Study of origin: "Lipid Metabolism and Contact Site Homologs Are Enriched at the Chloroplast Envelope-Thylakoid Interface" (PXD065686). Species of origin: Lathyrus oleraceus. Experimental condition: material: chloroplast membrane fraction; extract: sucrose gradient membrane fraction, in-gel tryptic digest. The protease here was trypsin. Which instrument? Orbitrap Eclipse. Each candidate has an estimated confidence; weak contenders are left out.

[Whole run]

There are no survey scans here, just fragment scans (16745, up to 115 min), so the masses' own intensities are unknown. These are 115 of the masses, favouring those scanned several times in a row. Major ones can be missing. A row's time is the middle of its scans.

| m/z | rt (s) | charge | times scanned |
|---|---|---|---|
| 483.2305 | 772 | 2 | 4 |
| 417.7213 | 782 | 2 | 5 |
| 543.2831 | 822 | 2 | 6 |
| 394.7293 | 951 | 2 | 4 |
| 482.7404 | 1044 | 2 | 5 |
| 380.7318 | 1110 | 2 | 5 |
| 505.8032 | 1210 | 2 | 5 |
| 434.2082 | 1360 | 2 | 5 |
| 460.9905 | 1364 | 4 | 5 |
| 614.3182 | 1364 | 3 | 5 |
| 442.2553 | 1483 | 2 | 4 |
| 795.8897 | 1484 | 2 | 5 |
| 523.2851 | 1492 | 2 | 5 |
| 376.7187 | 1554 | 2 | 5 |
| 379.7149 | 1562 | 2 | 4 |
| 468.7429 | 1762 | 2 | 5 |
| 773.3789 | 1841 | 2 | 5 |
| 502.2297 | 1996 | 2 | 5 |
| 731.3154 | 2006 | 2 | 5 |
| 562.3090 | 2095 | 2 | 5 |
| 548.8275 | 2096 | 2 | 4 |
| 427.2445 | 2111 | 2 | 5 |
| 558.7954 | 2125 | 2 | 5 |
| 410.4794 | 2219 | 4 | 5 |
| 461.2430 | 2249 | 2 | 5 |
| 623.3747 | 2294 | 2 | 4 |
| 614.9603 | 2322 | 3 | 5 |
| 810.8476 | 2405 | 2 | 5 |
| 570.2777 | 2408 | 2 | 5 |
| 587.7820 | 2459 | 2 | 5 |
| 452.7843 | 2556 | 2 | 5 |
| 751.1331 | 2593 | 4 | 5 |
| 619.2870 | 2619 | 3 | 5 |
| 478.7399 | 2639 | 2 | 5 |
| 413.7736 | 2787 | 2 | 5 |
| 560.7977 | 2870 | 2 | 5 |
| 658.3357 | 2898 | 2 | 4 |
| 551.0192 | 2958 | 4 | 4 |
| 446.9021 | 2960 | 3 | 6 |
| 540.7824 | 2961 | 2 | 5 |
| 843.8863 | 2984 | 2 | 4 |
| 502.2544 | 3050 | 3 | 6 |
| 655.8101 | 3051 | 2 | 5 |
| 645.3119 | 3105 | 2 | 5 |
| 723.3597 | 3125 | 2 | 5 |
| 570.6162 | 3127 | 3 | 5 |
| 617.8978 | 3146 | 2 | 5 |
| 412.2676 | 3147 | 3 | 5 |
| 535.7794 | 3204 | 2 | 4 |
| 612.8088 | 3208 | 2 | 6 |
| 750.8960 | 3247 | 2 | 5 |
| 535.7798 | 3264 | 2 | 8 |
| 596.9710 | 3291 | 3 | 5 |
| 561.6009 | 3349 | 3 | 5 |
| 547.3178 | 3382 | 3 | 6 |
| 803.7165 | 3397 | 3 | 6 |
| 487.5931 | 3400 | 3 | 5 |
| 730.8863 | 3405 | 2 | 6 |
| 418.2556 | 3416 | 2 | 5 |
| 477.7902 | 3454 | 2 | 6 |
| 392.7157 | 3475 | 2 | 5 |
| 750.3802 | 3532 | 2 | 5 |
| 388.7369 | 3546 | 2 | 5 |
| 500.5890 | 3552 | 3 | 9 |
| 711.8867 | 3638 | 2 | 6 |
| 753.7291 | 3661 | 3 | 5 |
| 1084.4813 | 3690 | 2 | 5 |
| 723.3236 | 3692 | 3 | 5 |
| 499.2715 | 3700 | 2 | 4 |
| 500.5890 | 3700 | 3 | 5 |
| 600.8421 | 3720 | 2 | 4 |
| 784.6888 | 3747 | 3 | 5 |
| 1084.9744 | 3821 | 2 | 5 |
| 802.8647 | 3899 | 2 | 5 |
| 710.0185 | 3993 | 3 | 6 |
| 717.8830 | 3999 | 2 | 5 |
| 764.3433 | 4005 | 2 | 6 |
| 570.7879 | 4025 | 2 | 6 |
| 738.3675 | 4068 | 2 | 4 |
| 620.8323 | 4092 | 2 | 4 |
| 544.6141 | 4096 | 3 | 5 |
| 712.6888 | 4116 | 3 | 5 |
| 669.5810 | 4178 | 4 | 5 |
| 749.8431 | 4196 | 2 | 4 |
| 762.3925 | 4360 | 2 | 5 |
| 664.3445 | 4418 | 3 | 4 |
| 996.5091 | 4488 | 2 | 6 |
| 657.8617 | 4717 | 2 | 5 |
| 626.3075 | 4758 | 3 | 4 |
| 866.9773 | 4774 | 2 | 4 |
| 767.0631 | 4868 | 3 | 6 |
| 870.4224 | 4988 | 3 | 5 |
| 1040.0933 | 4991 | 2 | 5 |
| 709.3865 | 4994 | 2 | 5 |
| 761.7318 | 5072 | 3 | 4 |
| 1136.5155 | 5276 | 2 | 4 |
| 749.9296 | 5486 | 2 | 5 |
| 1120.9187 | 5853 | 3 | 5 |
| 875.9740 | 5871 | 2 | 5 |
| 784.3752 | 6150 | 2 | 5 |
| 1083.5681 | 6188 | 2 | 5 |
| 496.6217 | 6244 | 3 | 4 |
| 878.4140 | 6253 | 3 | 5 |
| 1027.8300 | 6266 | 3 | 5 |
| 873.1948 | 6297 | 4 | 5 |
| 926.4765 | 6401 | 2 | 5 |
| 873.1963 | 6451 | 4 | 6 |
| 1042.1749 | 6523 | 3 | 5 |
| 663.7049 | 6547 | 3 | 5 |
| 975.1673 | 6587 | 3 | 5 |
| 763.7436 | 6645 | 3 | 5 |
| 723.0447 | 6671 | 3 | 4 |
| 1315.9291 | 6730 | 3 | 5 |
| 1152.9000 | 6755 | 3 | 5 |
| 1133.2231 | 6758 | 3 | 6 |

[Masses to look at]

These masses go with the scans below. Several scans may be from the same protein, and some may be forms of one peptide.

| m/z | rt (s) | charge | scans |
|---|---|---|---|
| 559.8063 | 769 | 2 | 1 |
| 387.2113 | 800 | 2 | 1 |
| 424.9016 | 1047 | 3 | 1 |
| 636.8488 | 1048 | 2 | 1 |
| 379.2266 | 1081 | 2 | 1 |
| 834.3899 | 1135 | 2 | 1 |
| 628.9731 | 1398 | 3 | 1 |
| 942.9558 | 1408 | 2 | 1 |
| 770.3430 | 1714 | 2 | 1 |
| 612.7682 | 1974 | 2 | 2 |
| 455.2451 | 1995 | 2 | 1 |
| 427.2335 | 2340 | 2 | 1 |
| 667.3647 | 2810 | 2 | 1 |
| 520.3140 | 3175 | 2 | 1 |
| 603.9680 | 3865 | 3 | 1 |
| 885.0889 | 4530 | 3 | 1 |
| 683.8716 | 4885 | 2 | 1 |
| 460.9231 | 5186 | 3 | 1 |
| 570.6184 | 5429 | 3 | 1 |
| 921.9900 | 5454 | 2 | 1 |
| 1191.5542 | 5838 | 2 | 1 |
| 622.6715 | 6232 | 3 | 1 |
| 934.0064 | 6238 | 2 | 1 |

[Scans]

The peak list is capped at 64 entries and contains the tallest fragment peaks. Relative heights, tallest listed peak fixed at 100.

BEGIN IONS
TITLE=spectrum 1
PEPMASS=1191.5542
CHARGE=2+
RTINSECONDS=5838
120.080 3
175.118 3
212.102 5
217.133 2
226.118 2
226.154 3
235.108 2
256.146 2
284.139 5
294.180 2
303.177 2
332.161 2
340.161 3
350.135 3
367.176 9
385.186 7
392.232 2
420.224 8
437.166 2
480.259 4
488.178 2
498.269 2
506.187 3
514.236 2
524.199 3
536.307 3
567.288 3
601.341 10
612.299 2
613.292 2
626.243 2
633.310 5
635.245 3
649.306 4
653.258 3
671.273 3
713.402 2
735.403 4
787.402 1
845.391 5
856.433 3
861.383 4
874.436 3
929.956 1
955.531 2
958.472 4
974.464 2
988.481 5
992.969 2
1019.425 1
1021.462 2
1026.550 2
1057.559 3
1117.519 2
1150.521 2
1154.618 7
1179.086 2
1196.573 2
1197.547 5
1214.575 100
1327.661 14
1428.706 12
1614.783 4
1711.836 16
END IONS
Annotation:
175.118: y1
303.177: y2
601.341: y5
787.402: y7
874.436: y8
988.481: y9
1117.519: y10
1214.575: y11
1327.661: y12
1428.706: y13
1614.783: y14
1711.836: y15
929.956: y16 2+
524.199: b5
671.273: b6
1196.573: y11-H2O
1197.547: y11-NH3
506.187: b5-H2O
653.258: b6-H2O
1150.521: b10-H2O
235.108: int. SF
256.146: int. PW-CO
284.139: int. PW
350.135: int. SFD
367.176: int. PWT-H2O
385.186: int. PWT
437.166: int. SSFD
498.269: int. PWTI
120.080: immonium F
Top candidate: SSSFDFPWTIPENSADNAIQR
Reliability: near certain
From: Thylakoid lumenal 17.9 kDa protein, chloroplastic (KIW84_051717, A0A9D5AB14)

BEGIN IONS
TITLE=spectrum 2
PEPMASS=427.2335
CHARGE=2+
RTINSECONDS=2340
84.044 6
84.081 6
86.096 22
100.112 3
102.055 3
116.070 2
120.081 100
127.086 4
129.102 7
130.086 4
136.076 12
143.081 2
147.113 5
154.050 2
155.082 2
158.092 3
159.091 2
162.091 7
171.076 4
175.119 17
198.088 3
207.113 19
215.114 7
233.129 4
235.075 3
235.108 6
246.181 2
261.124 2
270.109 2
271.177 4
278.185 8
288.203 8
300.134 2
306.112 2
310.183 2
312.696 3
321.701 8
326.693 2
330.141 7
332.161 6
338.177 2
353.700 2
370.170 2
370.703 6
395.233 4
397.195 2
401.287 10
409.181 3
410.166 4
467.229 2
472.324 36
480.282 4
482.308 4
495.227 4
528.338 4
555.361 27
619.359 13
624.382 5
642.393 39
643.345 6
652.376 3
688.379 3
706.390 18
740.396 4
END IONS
Annotation:
175.119: y1
288.203: y2
401.287: y3
472.324: y4
619.359: y5
310.183: y5 2+
706.390: y6
353.700: y6 2+
235.108: b2
158.092: y1-NH3
271.177: y2-NH3
555.361: y5-CH4SO
278.185: y5-CH4SO 2+
642.393: y6-CH4SO
688.379: y6-H2O
321.701: y6-CH4SO 2+
207.113: a2
395.233: precursor-CH4SO 2+
235.075: int. SM[Oxidation]
306.112: int. SM[Oxidation]A
86.096: immonium L/I
120.081: immonium F
Top candidate: FSM[Oxidation]ALLR
Reliability: near certain
From: Protein DETOXIFICATION (KIW84_074202, A0A9D4ZY97)

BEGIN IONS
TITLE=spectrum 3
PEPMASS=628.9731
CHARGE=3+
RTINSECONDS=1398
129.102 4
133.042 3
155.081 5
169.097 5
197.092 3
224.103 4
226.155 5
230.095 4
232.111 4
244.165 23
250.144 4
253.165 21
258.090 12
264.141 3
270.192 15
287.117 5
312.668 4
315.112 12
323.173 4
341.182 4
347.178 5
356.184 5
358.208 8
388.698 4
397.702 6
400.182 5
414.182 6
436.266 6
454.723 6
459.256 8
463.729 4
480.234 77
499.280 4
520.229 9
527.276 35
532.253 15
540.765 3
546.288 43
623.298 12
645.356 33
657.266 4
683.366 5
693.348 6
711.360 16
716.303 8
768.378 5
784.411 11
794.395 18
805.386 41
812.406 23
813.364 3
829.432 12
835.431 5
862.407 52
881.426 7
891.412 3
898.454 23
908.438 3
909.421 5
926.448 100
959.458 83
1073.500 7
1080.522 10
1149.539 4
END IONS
Annotation:
244.165: y2
358.208: y3
459.256: y4
546.288: y5
645.356: y6
805.386: y7
862.407: y8
959.458: y9
480.234: y9 2+
1073.500: y10
270.192: b2
527.276: b4
264.141: b4 2+
312.668: b5 2+
711.360: b6
356.184: b6 2+
812.406: b7
926.448: b8
463.729: b8 2+
1080.522: b10
540.765: b10 2+
129.102: y1-H2O
226.155: y2-H2O
341.182: y3-NH3
253.165: b2-NH3
693.348: b6-H2O
347.178: b6-H2O 2+
794.395: b7-H2O
397.702: b7-H2O 2+
908.438: b8-H2O
909.421: b8-NH3
454.723: b8-H2O 2+
532.253: b10-NH3 2+
499.280: a4
683.366: a6
784.411: a7
898.454: a8
623.298: precursor-NH3 3+
155.081: int. PG
230.095: int. PC[Carbamidomethyl]-CO
258.090: int. PC[Carbamidomethyl]
315.112: int. PGC[Carbamidomethyl]
400.182: int. PSTN
414.182: int. PGC[Carbamidomethyl]V
657.266: int. PC[Carbamidomethyl]PSTN
133.042: immonium C(cam)
Top candidate: IRPC[Carbamidomethyl]PSTNPGC[Carbamidomethyl]VSTNPK
Reliability: near certain
From: Thylakoid lumenal 17.9 kDa protein, chloroplastic (KIW84_051717, A0A9D5AB14)

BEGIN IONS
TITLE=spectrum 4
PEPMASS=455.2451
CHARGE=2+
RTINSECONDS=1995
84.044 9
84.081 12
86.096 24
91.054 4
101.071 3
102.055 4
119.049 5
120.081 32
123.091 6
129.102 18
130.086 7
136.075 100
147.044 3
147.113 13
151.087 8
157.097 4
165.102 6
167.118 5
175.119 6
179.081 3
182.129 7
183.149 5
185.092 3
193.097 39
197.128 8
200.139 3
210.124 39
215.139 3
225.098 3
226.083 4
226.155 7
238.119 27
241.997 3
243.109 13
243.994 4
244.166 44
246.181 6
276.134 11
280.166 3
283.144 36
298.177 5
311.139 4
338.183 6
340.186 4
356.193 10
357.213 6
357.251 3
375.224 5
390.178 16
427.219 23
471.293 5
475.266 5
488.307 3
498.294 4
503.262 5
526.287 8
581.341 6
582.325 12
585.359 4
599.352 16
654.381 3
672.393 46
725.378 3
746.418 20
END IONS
Annotation:
147.113: y1
244.166: y2
357.251: y3
471.293: y4
599.352: y5
746.418: y6
311.139: b2
129.102: y1-H2O
130.086: y1-NH3
226.155: y2-H2O
582.325: y5-NH3
283.144: a2
243.109: int. QN
276.134: int. FQ
356.193: int. QNI
390.178: int. FQN
503.262: int. FQNI
84.044: immonium Q-NH3
84.081: immonium K-NH3
86.096: immonium L/I
101.071: immonium Q
120.081: immonium F
136.075: immonium Y
Top candidate: YFQNIPK
Reliability: toss-up
Also possible: YFQNLPK - toss-up
From: Peroxidase (KIW84_012041, A0A9D5BGI7)

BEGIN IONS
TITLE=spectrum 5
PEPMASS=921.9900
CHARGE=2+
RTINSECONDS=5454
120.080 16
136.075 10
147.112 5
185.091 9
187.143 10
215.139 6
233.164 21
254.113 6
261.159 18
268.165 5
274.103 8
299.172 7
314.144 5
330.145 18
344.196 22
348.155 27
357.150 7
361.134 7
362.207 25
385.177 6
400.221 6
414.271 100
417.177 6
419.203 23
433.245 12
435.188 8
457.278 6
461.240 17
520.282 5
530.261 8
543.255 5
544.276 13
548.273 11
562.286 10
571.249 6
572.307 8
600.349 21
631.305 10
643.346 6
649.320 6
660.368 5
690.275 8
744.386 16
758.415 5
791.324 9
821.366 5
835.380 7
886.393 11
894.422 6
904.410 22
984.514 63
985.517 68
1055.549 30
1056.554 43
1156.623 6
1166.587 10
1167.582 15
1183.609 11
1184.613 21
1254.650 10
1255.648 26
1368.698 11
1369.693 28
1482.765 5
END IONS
Annotation:
147.112: y1
414.271: y4
600.349: y5
758.415: y7
984.514: y9
1055.549: y10
1183.609: y11
1254.650: y12
1368.698: y13
261.159: b2
362.207: b3
660.368: b6
1166.587: y11-NH3
344.196: b3-H2O
457.278: b4-H2O
572.307: b5-NH3
643.346: b6-NH3
233.164: a2
187.143: int. TL-CO
215.139: int. TL
268.165: int. PGL
299.172: int. LNA
314.144: int. NAQ
400.221: int. TLNA
571.249: int. PESAW
120.080: immonium F
985.517: y9 iso1
Top candidate: LFTLNAQAPESAWPGLK
Reliability: near certain
From: PsbP domain-containing protein 7 (KIW84_064069, A0A9D4WB77)

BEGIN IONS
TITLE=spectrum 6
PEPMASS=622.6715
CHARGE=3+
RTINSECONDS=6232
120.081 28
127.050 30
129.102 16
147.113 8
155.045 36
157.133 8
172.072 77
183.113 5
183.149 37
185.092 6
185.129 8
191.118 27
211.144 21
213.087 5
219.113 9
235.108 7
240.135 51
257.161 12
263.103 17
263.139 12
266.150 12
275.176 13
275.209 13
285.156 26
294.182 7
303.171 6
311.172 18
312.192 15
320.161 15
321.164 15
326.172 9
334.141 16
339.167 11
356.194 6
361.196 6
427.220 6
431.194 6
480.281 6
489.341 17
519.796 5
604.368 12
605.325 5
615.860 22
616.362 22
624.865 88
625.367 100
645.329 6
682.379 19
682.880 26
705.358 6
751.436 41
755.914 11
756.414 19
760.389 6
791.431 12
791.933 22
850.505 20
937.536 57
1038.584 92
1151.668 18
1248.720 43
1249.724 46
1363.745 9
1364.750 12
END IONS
Annotation:
147.113: y1
275.209: y2
489.341: y4
604.368: y5
751.436: y6
850.505: y7
937.536: y8
1038.584: y9
519.796: y9 2+
1151.668: y10
1248.720: y11
624.865: y11 2+
1363.745: y12
682.379: y12 2+
755.914: y13 2+
791.431: y14 2+
172.072: b2
285.156: b3
356.194: b4
129.102: y1-H2O
615.860: y11-H2O 2+
155.045: b2-NH3
339.167: b4-NH3
257.161: a3
157.133: int. IA-CO
183.149: int. PL-CO
185.092: int. DP-CO
185.129: int. IA
191.118: int. AF-CO
211.144: int. PL
213.087: int. DP
219.113: int. AF
235.108: int. FD-CO
263.103: int. FD
294.182: int. PLT-H2O
312.192: int. PLT
326.172: int. DPL
334.141: int. AFD
427.220: int. DPLT
431.194: int. AFDP
120.081: immonium F
616.362: y11-H2O 2+ iso1
625.367: y11 2+ iso1
682.880: y12 2+ iso1
756.414: y13 2+ iso1
791.933: y14 2+ iso1
1249.724: y11 iso1
1364.750: y12 iso1
Top candidate: GNIAFDPLTSVFDTLKK
Reliability: near certain
From: Lipocalin/cytosolic fatty-acid binding domain-containing protein (KIW84_020379, A0A9D4YAG4)

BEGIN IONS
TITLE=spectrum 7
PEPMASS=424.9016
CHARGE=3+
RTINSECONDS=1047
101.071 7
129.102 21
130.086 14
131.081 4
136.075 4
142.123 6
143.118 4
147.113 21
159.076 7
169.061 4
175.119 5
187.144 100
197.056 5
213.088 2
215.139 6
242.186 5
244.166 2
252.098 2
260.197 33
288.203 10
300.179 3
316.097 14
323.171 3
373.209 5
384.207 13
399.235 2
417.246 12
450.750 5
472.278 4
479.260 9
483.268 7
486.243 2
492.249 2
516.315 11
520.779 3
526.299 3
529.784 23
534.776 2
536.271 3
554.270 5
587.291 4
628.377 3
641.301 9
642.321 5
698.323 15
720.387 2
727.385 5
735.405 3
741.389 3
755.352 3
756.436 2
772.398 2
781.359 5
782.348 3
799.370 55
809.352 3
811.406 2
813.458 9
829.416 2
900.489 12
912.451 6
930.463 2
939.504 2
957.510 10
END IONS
Annotation:
147.113: y1
260.197: y2
472.278: y4
628.377: y5
756.436: y6
813.458: y7
900.489: y8
450.750: y8 2+
957.510: y9
479.260: y9 2+
529.784: y10 2+
215.139: b2
373.209: b4
129.102: y1-H2O
130.086: y1-NH3
242.186: y2-H2O
939.504: y9-H2O
520.779: y10-H2O 2+
187.144: a2
131.081: int. TG-CO
159.076: int. TG
213.088: int. PD
101.071: immonium Q
Top candidate: TITGSGQRPDLK
Reliability: near certain
From: PsbP domain-containing protein 7 (KIW84_064069, A0A9D4WB77)

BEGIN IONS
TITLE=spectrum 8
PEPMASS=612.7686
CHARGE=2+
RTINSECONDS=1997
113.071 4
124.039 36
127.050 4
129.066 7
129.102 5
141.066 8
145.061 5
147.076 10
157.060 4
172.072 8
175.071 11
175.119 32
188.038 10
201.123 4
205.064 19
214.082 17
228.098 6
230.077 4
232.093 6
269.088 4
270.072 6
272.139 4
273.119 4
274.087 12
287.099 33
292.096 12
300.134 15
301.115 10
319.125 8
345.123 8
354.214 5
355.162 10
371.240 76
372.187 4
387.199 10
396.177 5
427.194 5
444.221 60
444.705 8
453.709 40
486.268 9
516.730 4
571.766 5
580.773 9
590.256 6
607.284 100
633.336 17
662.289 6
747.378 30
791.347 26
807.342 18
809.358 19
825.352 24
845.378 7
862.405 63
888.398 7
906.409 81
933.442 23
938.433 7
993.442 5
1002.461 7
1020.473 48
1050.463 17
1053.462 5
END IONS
Annotation:
175.119: y1
371.240: y3
486.268: y4
633.336: y5
747.378: y6
862.405: y7
933.442: y8
1020.473: y9
205.064: b2
292.096: b3
354.214: y3-NH3
845.378: y7-NH3
1002.461: y9-H2O
141.066: b2-CH4SO
228.098: b3-CH4SO
274.087: b3-H2O
345.123: b4-H2O
580.773: precursor-CH4SO 2+
301.115: int. AN[Deamidated]N
Top candidate: GM[Oxidation]SAN[Deamidated]NFDPVR
Reliability: near certain
From: Lipocalin/cytosolic fatty-acid binding domain-containing protein (KIW84_020379, A0A9D4YAG4)

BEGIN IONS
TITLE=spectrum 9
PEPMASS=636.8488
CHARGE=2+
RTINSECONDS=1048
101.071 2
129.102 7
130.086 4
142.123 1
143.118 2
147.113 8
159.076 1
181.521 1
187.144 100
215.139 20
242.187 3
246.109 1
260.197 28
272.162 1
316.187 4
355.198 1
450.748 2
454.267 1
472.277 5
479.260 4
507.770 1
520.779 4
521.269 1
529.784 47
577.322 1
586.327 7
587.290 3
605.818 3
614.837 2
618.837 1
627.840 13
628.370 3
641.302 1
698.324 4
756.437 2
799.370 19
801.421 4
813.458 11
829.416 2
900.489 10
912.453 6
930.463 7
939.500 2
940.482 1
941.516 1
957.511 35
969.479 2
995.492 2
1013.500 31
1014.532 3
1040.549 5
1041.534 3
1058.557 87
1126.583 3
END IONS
Same neutral mass as scan 7, at another charge and at about the same time. Shared peaks include that scan's y4, y6, y7, y8, y8 2+, y9, y9 2+ and y10 2+.
Annotation:
147.113: y1
260.197: y2
472.277: y4
756.437: y6
813.458: y7
900.489: y8
450.748: y8 2+
957.511: y9
479.260: y9 2+
1058.557: y10
529.784: y10 2+
586.327: y11 2+
215.139: b2
316.187: b3
801.421: b8
1013.500: b10
1126.583: b11
129.102: y1-H2O
130.086: y1-NH3
242.187: y2-H2O
454.267: y4-H2O
939.500: y9-H2O
940.482: y9-NH3
1040.549: y10-H2O
1041.534: y10-NH3
520.779: y10-H2O 2+
521.269: y10-NH3 2+
577.322: y11-H2O 2+
355.198: b4-H2O
995.492: b10-H2O
187.144: a2
627.840: precursor-H2O 2+
159.076: int. TG
246.109: int. TGS
272.162: int. ITG
101.071: immonium Q
Top candidate: TITGSGQRPDLK
Reliability: near certain
From: PsbP domain-containing protein 7 (KIW84_064069, A0A9D4WB77)

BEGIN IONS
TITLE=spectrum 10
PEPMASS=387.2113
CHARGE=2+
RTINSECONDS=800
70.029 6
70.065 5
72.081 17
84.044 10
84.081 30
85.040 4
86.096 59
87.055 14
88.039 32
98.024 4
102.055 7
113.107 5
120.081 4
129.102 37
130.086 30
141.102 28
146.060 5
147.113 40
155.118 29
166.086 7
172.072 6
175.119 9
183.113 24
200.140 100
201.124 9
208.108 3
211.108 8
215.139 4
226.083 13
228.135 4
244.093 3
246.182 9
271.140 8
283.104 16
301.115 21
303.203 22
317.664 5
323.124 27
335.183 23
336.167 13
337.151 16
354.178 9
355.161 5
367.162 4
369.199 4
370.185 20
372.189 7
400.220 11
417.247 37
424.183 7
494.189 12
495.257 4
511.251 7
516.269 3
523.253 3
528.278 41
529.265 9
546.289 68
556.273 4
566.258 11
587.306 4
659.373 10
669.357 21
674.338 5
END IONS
Annotation:
147.113: y1
246.182: y2
303.203: y3
417.247: y4
546.289: y5
659.373: y6
228.135: b2
129.102: y1-H2O
130.086: y1-NH3
400.220: y4-NH3
528.278: y5-H2O
529.265: y5-NH3
211.108: b2-NH3
87.055: a1
200.140: a2
172.072: int. NG
226.083: int. EN-H2O
244.093: int. EN
271.140: int. NGV
283.104: int. ENG-H2O
301.115: int. ENG
72.081: immonium V
84.044: immonium E-H2O
84.081: immonium K-NH3
86.096: immonium L/I
102.055: immonium E
Top candidate: NIENGVK
Reliability: near certain
From: SAM domain-containing protein (KIW84_052208, A0A9D4WM32)

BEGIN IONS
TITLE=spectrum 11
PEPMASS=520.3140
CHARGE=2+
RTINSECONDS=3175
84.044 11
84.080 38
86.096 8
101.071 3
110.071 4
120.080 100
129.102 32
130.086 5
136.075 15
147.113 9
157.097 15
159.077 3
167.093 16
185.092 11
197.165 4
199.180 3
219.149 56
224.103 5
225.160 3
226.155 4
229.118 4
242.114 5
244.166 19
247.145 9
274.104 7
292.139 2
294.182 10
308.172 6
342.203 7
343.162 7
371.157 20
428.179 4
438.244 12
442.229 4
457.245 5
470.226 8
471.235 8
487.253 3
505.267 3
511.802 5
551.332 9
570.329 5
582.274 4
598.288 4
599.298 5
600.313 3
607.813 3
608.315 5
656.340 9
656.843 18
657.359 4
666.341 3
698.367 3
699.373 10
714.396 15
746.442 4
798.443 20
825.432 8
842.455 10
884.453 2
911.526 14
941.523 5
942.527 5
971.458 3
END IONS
Annotation:
147.113: y1
294.182: y2
457.245: y3
570.329: y4
699.373: y5
798.443: y6
911.526: y7
746.442: b6
129.102: y1-H2O
130.086: y1-NH3
225.160: b2-NH3
511.802: precursor-NH3 2+
342.203: int. LVE
505.267: int. VELY
84.044: immonium E-H2O
84.080: immonium K-NH3
86.096: immonium L/I
120.080: immonium F
136.075: immonium Y
Top candidate: KLVELYFK
Reliability: near certain
From: Lipocalin/cytosolic fatty-acid binding domain-containing protein (KIW84_020379, A0A9D4YAG4)

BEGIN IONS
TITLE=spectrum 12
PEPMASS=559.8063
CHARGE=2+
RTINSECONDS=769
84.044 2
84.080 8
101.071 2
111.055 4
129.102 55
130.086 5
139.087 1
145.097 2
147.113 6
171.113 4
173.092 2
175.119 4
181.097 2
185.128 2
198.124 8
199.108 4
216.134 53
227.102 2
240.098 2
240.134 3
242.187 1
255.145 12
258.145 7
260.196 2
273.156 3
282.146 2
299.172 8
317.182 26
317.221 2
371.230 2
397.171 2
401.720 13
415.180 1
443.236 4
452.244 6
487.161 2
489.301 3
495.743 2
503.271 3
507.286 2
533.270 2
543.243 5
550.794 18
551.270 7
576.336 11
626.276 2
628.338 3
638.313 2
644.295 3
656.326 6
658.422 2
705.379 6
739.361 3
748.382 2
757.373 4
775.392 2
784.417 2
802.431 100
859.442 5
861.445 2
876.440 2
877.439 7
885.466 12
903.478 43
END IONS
Annotation:
147.113: y1
260.196: y2
489.301: y4
576.336: y5
705.379: y6
802.431: y7
401.720: y7 2+
903.478: y8
452.244: y8 2+
216.134: b2
317.182: b3
129.102: y1-H2O
130.086: y1-NH3
242.187: y2-H2O
371.230: y3-NH3
784.417: y7-H2O
885.466: y8-H2O
443.236: y8-H2O 2+
507.286: y9-H2O 2+
198.124: b2-H2O
199.108: b2-NH3
299.172: b3-H2O
227.102: int. PE
415.180: int. TPES
543.243: int. PESTQ
656.326: int. PESTQL
84.044: immonium E-H2O
84.080: immonium K-NH3
101.071: immonium Q
Top candidate: SKTPESTQLK
Reliability: near certain
From: DUF7895 domain-containing protein (KIW84_074641, A0A9D4VS05)

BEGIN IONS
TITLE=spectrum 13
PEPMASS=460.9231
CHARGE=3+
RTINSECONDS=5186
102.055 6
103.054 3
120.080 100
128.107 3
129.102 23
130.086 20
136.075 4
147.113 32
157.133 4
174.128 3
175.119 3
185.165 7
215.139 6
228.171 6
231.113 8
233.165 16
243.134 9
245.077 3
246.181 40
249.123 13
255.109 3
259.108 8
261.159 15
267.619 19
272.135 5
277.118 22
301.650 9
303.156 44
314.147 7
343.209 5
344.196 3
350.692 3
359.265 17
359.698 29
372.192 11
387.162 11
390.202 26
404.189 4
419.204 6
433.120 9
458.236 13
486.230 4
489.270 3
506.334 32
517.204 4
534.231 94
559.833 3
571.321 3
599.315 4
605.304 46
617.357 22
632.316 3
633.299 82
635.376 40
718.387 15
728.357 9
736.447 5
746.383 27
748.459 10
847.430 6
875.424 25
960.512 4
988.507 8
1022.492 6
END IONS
Annotation:
147.113: y1
246.181: y2
359.265: y3
506.334: y4
635.376: y5
748.459: y6
559.833: y9 2+
419.204: b3
534.231: b4
267.619: b4 2+
633.299: b5
746.383: b6
875.424: b7
1022.492: b8
129.102: y1-H2O
130.086: y1-NH3
228.171: y2-H2O
517.204: b4-NH3
259.108: b4-NH3 2+
605.304: a5
718.387: a6
847.430: a7
215.139: int. LE-CO
233.165: int. FL-CO
243.134: int. LE
249.123: int. EF-CO
261.159: int. FL
272.135: int. DR
277.118: int. EF
372.192: int. LEF-H2O
387.162: int. DRD
390.202: int. LEF
486.230: int. DRDV
489.270: int. VLEF
102.055: immonium E
120.080: immonium F
Top candidate: FDRDVLEFLVK
Reliability: near certain
From: Thylakoid lumenal 17.9 kDa protein, chloroplastic (KIW84_051717, A0A9D5AB14)

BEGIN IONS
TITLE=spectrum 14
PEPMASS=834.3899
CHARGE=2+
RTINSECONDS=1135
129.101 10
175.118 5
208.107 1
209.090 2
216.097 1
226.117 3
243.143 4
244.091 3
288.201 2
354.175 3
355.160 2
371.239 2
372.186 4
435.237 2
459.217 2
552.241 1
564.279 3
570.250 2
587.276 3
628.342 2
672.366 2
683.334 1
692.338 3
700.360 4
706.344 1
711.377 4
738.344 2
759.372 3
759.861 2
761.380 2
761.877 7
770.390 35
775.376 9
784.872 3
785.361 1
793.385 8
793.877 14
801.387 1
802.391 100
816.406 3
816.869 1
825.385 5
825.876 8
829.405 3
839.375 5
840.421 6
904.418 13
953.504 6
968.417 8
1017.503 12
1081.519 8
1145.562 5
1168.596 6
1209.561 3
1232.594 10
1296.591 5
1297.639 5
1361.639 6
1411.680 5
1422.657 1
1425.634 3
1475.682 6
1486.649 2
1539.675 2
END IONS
Annotation:
175.118: y1
288.201: y2
435.237: y3
564.279: y4
692.338: y5
839.375: y6
968.417: y7
1209.561: y9
1296.591: y10
1425.634: y11
1539.675: y12
243.143: b2
372.186: b3
459.217: b4
587.276: b5
700.360: b6
829.405: b7
371.239: y3-CH4SO
628.342: y5-CH4SO
775.376: y6-CH4SO
904.418: y7-CH4SO
1017.503: y8-CH4SO
1145.562: y9-CH4SO
1232.594: y10-CH4SO
1361.639: y11-CH4SO
1475.682: y12-CH4SO
226.117: b2-NH3
354.175: b3-H2O
355.160: b3-NH3
570.250: b5-NH3
683.334: b6-NH3
672.366: a6
802.391: precursor-CH4SO 2+
825.385: precursor-H2O 2+
825.876: precursor-NH3 2+
Top candidate: KNESQLEM[Oxidation]QEM[Oxidation]IR
Reliability: near certain
From: Lipocalin/cytosolic fatty-acid binding domain-containing protein (KIW84_020379, A0A9D4YAG4)

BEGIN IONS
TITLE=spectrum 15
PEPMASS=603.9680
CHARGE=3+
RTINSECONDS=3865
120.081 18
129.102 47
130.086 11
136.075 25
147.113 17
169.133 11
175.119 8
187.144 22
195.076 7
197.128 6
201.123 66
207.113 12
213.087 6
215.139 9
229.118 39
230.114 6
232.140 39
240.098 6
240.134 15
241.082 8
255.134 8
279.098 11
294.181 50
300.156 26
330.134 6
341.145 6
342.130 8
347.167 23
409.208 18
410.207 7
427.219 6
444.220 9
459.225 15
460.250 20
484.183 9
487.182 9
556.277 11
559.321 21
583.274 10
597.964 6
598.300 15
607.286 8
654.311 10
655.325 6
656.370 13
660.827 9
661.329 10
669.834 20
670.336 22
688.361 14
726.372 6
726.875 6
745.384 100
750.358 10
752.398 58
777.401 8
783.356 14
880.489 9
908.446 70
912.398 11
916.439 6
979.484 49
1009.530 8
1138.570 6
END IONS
Annotation:
147.113: y1
294.181: y2
409.208: y3
556.277: y4
752.398: y6
880.489: y7
1009.530: y8
1138.570: y9
669.834: y11 2+
726.372: y12 2+
129.102: y1-H2O
130.086: y1-NH3
660.827: y11-H2O 2+
661.329: y11-NH3 2+
240.098: b2-H2O
241.082: b2-NH3
341.145: b3-H2O
342.130: b3-NH3
583.274: b5-H2O
654.311: b6-H2O
783.356: b7-H2O
912.398: b8-H2O
750.358: b13-NH3 2+
230.114: a2
597.964: precursor-H2O 3+
598.300: precursor-NH3 3+
459.225: int. PVFD
120.081: immonium F
670.336: y11 2+ iso1
726.875: y12 2+ iso1
Top candidate: QETIEAEEKPVFDFK
Reliability: near certain
From: Geranylgeranyl diphosphate synthase (KIW84_042780, A0A9D4XGF5)

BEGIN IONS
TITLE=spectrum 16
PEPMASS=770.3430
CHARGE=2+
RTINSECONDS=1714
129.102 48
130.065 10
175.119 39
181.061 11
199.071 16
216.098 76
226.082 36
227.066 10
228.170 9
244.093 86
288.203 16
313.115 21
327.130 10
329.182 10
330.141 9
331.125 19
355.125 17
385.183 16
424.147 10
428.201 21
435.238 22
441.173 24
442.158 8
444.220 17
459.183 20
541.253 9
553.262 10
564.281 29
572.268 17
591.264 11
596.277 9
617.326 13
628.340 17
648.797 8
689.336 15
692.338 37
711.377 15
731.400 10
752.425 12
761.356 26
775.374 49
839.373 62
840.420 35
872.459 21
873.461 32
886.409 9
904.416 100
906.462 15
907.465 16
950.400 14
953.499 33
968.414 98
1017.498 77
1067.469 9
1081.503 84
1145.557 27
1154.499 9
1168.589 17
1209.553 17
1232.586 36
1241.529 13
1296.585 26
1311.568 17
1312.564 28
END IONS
Against scan 14, the neutral mass is about 128.09 Da lighter. Shared peaks include that scan's y2, y3, y4, y5, y6, y7, y9 and y10. Moved by the same mass: scan 14's b3 to 244.093 (b2 here), b4 to 331.125 (b3 here), b5 to 459.183 (b4 here), b6 to 572.268 (b5 here).
Annotation:
175.119: y1
288.203: y2
435.238: y3
564.281: y4
692.338: y5
839.373: y6
968.414: y7
1081.503: y8
541.253: y8 2+
1209.553: y9
1296.585: y10
648.797: y10 2+
244.093: b2
331.125: b3
459.183: b4
572.268: b5
628.340: y5-CH4SO
775.374: y6-CH4SO
904.416: y7-CH4SO
950.400: y7-H2O
1017.498: y8-CH4SO
1145.557: y9-CH4SO
596.277: y9-H2O 2+
1232.586: y10-CH4SO
226.082: b2-H2O
227.066: b2-NH3
313.115: b3-H2O
441.173: b4-H2O
442.158: b4-NH3
216.098: a2
329.182: int. SQL
Top candidate: NESQLEM[Oxidation]QEM[Oxidation]IR
Reliability: near certain
From: Lipocalin/cytosolic fatty-acid binding domain-containing protein (KIW84_020379, A0A9D4YAG4)

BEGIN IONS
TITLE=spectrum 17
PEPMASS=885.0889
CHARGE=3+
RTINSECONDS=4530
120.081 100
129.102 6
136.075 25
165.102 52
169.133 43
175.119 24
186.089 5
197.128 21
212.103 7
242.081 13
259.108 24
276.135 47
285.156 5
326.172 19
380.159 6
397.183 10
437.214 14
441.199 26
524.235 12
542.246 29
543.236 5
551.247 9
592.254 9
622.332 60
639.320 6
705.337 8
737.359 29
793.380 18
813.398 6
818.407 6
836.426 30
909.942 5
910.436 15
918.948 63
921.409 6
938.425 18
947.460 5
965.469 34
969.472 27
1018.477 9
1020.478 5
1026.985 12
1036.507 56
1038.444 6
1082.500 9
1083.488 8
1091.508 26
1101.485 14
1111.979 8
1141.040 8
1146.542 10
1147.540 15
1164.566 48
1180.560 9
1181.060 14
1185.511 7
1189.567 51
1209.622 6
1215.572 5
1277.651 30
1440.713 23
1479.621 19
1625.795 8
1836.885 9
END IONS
Annotation:
175.119: y1
437.214: y3
622.332: y5
737.359: y6
836.426: y7
965.469: y8
1036.507: y9
1164.566: y10
1277.651: y11
1440.713: y12
1625.795: y14
813.398: y14 2+
1836.885: y16
918.948: y16 2+
969.472: y17 2+
1026.985: y18 2+
1091.508: y19 2+
1141.040: y20 2+
1189.567: y21 2+
793.380: y21 3+
276.135: b2
947.460: y8-H2O
1147.540: y10-NH3
909.942: y16-H2O 2+
910.436: y16-NH3 2+
1082.500: y19-H2O 2+
1180.560: y21-H2O 2+
1181.060: y21-NH3 2+
259.108: b2-NH3
169.133: int. PV-CO
186.089: int. GQ
197.128: int. PV
212.103: int. PN
326.172: int. PVE
397.183: int. PNGQ
441.199: int. PVED
542.246: int. PVEDT
120.081: immonium F
136.075: immonium Y
Top candidate: FQPVEDTPNGQYLQAEVDGKFDR
Reliability: near certain
From: Thylakoid lumenal 17.9 kDa protein, chloroplastic (KIW84_051717, A0A9D5AB14)

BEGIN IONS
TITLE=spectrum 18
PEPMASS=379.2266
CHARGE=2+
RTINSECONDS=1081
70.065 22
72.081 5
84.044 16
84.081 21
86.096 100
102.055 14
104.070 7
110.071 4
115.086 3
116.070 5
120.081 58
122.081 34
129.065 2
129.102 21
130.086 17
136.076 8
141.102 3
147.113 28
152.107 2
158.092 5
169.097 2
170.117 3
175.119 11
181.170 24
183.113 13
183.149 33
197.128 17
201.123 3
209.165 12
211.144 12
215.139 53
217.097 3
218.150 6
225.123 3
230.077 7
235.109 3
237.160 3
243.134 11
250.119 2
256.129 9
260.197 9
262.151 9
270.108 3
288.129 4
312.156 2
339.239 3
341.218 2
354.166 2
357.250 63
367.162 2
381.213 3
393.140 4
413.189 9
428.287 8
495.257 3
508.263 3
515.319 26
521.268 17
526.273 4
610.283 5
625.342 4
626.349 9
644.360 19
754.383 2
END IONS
Annotation:
147.113: y1
260.197: y2
357.250: y3
428.287: y4
515.319: y5
644.360: y6
243.134: b2
129.102: y1-H2O
130.086: y1-NH3
339.239: y3-H2O
626.349: y6-H2O
225.123: b2-H2O
312.156: b3-H2O
215.139: a2
141.102: int. AP-CO
169.097: int. AP
183.149: int. PI-CO
211.144: int. PI
256.129: int. SAP
70.065: immonium P
84.044: immonium E-H2O
84.081: immonium K-NH3
86.096: immonium L/I
102.055: immonium E
Top candidate: LESAPIK
Reliability: near certain
From: Uncharacterized protein (KIW84_050580, A0A9D4WIW2)

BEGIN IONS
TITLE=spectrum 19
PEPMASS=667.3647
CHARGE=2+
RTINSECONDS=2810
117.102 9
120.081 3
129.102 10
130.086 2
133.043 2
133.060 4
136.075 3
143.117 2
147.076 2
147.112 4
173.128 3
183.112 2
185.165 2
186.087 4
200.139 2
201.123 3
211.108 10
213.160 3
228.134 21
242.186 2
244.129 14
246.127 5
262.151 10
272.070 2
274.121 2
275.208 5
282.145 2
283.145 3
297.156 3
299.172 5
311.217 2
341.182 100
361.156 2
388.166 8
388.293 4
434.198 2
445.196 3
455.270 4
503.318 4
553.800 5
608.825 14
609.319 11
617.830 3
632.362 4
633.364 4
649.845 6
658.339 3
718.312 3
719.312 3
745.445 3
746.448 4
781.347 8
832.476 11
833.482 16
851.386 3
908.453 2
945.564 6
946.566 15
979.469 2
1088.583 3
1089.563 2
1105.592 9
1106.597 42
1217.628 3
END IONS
Annotation:
147.112: y1
275.208: y2
388.293: y3
503.318: y4
632.362: y5
745.445: y6
832.476: y7
945.564: y8
1105.592: y9
228.134: b2
388.166: b3
129.102: y1-H2O
130.086: y1-NH3
211.108: b2-NH3
200.139: a2
361.156: int. C[Carbamidomethyl]LS
445.196: int. SLED
133.043: immonium C(cam)
633.364: y5 iso1
746.448: y6 iso1
833.482: y7 iso1
946.566: y8 iso1
1106.597: y9 iso1
Top candidate: VQC[Carbamidomethyl]LSLEDLKK picked at isotope +1
Reliability: near certain
From: Lipocalin/cytosolic fatty-acid binding domain-containing protein (KIW84_020379, A0A9D4YAG4)

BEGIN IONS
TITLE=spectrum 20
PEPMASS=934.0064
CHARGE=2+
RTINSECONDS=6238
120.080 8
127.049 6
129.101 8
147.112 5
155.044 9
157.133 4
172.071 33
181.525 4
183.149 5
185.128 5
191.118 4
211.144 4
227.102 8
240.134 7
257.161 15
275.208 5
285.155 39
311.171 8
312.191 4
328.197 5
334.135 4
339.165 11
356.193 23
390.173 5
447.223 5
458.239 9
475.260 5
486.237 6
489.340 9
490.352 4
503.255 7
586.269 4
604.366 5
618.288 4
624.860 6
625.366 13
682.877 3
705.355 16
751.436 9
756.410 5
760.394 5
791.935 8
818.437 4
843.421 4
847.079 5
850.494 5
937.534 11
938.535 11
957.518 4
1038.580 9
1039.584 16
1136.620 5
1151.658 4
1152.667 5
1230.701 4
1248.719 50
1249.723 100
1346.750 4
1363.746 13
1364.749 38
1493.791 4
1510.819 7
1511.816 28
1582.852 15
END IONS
Annotation:
147.112: y1
275.208: y2
489.340: y4
604.366: y5
751.436: y6
850.494: y7
937.534: y8
1038.580: y9
1151.658: y10
1248.719: y11
624.860: y11 2+
1363.746: y12
1510.819: y13
172.071: b2
285.155: b3
356.193: b4
503.255: b5
618.288: b6
129.101: y1-H2O
1230.701: y11-H2O
1493.791: y13-NH3
155.044: b2-NH3
339.165: b4-NH3
486.237: b5-NH3
257.161: a3
328.197: a4
157.133: int. IA-CO
183.149: int. PL-CO
185.128: int. IA
211.144: int. PL
312.191: int. PLT
447.223: int. IAFD
120.080: immonium F
625.366: y11 2+ iso1
938.535: y8 iso1
1039.584: y9 iso1
1152.667: y10 iso1
1249.723: y11 iso1
1364.749: y12 iso1
1511.816: y13 iso1
Top candidate: GNIAFDPLTSVFDTLKK picked at isotope +1
Reliability: near certain
From: Lipocalin/cytosolic fatty-acid binding domain-containing protein (KIW84_020379, A0A9D4YAG4)

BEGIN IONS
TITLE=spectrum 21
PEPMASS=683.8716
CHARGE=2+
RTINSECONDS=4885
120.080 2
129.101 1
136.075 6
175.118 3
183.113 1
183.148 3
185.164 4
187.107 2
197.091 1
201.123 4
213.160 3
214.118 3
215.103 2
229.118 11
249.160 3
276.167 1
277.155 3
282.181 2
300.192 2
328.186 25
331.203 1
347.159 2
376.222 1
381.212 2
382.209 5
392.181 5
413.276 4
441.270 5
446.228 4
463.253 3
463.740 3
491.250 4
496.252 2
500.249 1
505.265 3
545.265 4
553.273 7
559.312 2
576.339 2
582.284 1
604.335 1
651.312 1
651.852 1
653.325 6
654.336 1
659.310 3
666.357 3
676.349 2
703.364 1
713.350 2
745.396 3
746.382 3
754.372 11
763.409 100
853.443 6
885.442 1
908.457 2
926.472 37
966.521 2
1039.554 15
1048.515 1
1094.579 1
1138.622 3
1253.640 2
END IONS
Annotation:
175.118: y1
276.167: y2
496.252: y4
553.273: y5
666.357: y6
763.409: y7
382.209: y7 2+
926.472: y8
463.740: y8 2+
1039.554: y9
1138.622: y10
1253.640: y11
229.118: b2
328.186: b3
441.270: b4
604.335: b5
745.396: y7-H2O
746.382: y7-NH3
908.457: y8-H2O
201.123: a2
300.192: a3
413.276: a4
576.339: a5
185.164: int. VL-CO
187.107: int. DV-CO
213.160: int. VL
215.103: int. DV
249.160: int. LY-CO
277.155: int. LY
376.222: int. VLY
491.250: int. DVLY
136.075: immonium Y
Top candidate: LDVLYPIGGYTR
Reliability: near certain
From: PsbP domain-containing protein 7 (KIW84_064069, A0A9D4WB77)
Further peaks fit a co-eluting peptide: VNLSNANLEGALVTGNTSFK (3+, m/z 683.69): b2 214.118, y3 381.212, y6 653.325, y7 754.372, y8 853.443, y9 966.521, y11 1094.579

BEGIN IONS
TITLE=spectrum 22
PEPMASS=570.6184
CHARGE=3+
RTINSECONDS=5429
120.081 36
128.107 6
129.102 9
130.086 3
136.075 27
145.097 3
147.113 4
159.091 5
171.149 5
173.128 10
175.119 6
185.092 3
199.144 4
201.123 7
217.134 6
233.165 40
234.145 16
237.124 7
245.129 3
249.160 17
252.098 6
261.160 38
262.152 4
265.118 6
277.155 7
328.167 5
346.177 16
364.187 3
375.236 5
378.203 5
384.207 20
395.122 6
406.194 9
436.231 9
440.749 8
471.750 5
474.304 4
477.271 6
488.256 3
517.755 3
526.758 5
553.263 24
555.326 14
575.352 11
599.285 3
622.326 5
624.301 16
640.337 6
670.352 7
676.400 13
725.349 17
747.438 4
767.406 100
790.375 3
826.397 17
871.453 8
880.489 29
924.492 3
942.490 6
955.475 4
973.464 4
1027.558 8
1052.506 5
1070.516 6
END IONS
Annotation:
147.113: y1
234.145: y2
406.194: y4
553.263: y5
624.301: y6
725.349: y7
826.397: y8
973.464: y9
1070.516: y10
201.123: b2
364.187: b3
477.271: b4
640.337: b5
129.102: y1-H2O
130.086: y1-NH3
1052.506: y10-H2O
526.758: y10-H2O 2+
346.177: b3-H2O
622.326: b5-H2O
173.128: a2
378.203: int. TYI
120.081: immonium F
136.075: immonium Y
Top candidate: VTYIYPFTTAFGDSK
Reliability: near certain
From: Thylakoid lumenal 17.9 kDa protein, chloroplastic (KIW84_051717, A0A9D5AB14)

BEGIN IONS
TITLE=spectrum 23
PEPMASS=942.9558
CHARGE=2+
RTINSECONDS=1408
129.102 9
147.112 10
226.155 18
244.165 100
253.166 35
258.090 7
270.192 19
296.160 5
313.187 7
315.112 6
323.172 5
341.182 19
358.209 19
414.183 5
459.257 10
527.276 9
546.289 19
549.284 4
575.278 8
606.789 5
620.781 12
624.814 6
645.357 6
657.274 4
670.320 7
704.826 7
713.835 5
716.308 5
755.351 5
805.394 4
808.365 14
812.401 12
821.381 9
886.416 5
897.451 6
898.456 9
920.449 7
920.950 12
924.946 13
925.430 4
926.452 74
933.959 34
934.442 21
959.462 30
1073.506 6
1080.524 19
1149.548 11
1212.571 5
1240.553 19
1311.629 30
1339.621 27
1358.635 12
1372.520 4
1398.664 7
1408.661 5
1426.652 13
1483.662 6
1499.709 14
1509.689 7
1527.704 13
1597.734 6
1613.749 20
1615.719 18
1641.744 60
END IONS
The same neutral mass as scan 3, at another charge and at about the same time. The peaks in common include scan 3's y2, y3, y4, y5, y6, y7, y9 and y10.
Annotation:
147.112: y1
244.165: y2
358.209: y3
459.257: y4
546.289: y5
645.357: y6
805.394: y7
959.462: y9
1073.506: y10
1358.635: y13
1615.719: y15
808.365: y15 2+
886.416: y16 2+
270.192: b2
527.276: b4
812.401: b7
926.452: b8
1080.524: b10
1240.553: b11
620.781: b11 2+
1339.621: b12
670.320: b12 2+
1426.652: b13
713.835: b13 2+
1527.704: b14
1641.744: b15
821.381: b15 2+
129.102: y1-H2O
226.155: y2-H2O
341.182: y3-NH3
253.166: b2-NH3
1408.661: b13-H2O
704.826: b13-H2O 2+
1509.689: b14-H2O
755.351: b14-H2O 2+
898.456: a8
1311.629: a12
1398.664: a13
1499.709: a14
1613.749: a15
933.959: precursor-H2O 2+
934.442: precursor-NH3 2+
258.090: int. PC[Carbamidomethyl]
315.112: int. PGC[Carbamidomethyl]
414.183: int. PGC[Carbamidomethyl]V
Top candidate: IRPC[Carbamidomethyl]PSTNPGC[Carbamidomethyl]VSTNPK
Reliability: near certain
From: Thylakoid lumenal 17.9 kDa protein, chloroplastic (KIW84_051717, A0A9D5AB14)

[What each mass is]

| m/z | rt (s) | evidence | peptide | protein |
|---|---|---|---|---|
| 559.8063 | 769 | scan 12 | SKTPESTQLK | DUF7895 domain-containing protein (A0A9D4VS05) |
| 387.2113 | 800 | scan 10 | NIENGVK | SAM domain-containing protein (A0A9D4WM32) |
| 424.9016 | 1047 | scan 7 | TITGSGQRPDLK | PsbP domain-containing protein 7 (A0A9D4WB77) |
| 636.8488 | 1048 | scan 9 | TITGSGQRPDLK | PsbP domain-containing protein 7 (A0A9D4WB77) |
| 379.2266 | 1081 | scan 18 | LESAPIK | Uncharacterized protein (A0A9D4WIW2) |
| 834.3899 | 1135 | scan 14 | KNESQLEM[Oxidation]QEM[Oxidation]IR | Lipocalin/cytosolic fatty-acid binding domain-containing protein (A0A9D4YAG4) |
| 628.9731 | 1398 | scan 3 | IRPC[Carbamidomethyl]PSTNPGC[Carbamidomethyl]VSTNPK | Thylakoid lumenal 17.9 kDa protein, chloroplastic (A0A9D5AB14) |
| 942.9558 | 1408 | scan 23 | IRPC[Carbamidomethyl]PSTNPGC[Carbamidomethyl]VSTNPK | Thylakoid lumenal 17.9 kDa protein, chloroplastic (A0A9D5AB14) |
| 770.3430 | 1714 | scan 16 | NESQLEM[Oxidation]QEM[Oxidation]IR | Lipocalin/cytosolic fatty-acid binding domain-containing protein (A0A9D4YAG4) |
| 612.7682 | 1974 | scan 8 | GM[Oxidation]SAN[Deamidated]NFDPVR | Lipocalin/cytosolic fatty-acid binding domain-containing protein (A0A9D4YAG4) |
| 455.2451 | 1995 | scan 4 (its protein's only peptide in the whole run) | YFQNIPK (I or L uncertain) | Peroxidase (A0A9D5BGI7) (rests on one peptide) |
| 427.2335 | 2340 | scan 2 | FSM[Oxidation]ALLR | Protein DETOXIFICATION (A0A9D4ZY97) |
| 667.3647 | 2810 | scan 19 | VQC[Carbamidomethyl]LSLEDLKK picked at isotope +1 | Lipocalin/cytosolic fatty-acid binding domain-containing protein (A0A9D4YAG4) |
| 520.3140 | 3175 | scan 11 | KLVELYFK | Lipocalin/cytosolic fatty-acid binding domain-containing protein (A0A9D4YAG4) |
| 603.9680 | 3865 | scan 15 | QETIEAEEKPVFDFK | Geranylgeranyl diphosphate synthase (A0A9D4XGF5) |
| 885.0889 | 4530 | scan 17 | FQPVEDTPNGQYLQAEVDGKFDR | Thylakoid lumenal 17.9 kDa protein, chloroplastic (A0A9D5AB14) |
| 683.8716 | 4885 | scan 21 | LDVLYPIGGYTR | PsbP domain-containing protein 7 (A0A9D4WB77) |
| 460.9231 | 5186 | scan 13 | FDRDVLEFLVK | Thylakoid lumenal 17.9 kDa protein, chloroplastic (A0A9D5AB14) |
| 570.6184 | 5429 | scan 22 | VTYIYPFTTAFGDSK | Thylakoid lumenal 17.9 kDa protein, chloroplastic (A0A9D5AB14) |
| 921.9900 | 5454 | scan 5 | LFTLNAQAPESAWPGLK | PsbP domain-containing protein 7 (A0A9D4WB77) |
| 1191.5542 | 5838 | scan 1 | SSSFDFPWTIPENSADNAIQR | Thylakoid lumenal 17.9 kDa protein, chloroplastic (A0A9D5AB14) |
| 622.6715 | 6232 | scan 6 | GNIAFDPLTSVFDTLKK | Lipocalin/cytosolic fatty-acid binding domain-containing protein (A0A9D4YAG4) |
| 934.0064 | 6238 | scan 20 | GNIAFDPLTSVFDTLKK picked at isotope +1 | Lipocalin/cytosolic fatty-acid binding domain-containing protein (A0A9D4YAG4) |

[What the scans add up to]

- Scans 1, 3, 13, 17, 22 and 23: 5 peptides of Thylakoid lumenal 17.9 kDa protein, chloroplastic (KIW84_051717, A0A9D5AB14). These scans cover residues 85-122, 136-166 and 179-193 of its 217 residues.
- Scans 5, 7, 9 and 21: 3 peptides of PsbP domain-containing protein 7 (KIW84_064069, A0A9D4WB77). These scans cover residues 88-99, 195-206 and 251-267 of its 281 residues.
- Scans 6, 8, 11, 14, 16, 19 and 20: 6 peptides of Lipocalin/cytosolic fatty-acid binding domain-containing protein (KIW84_020379, A0A9D4YAG4). These scans cover residues 105-115, 176-198 and 308-331 of its 331 residues.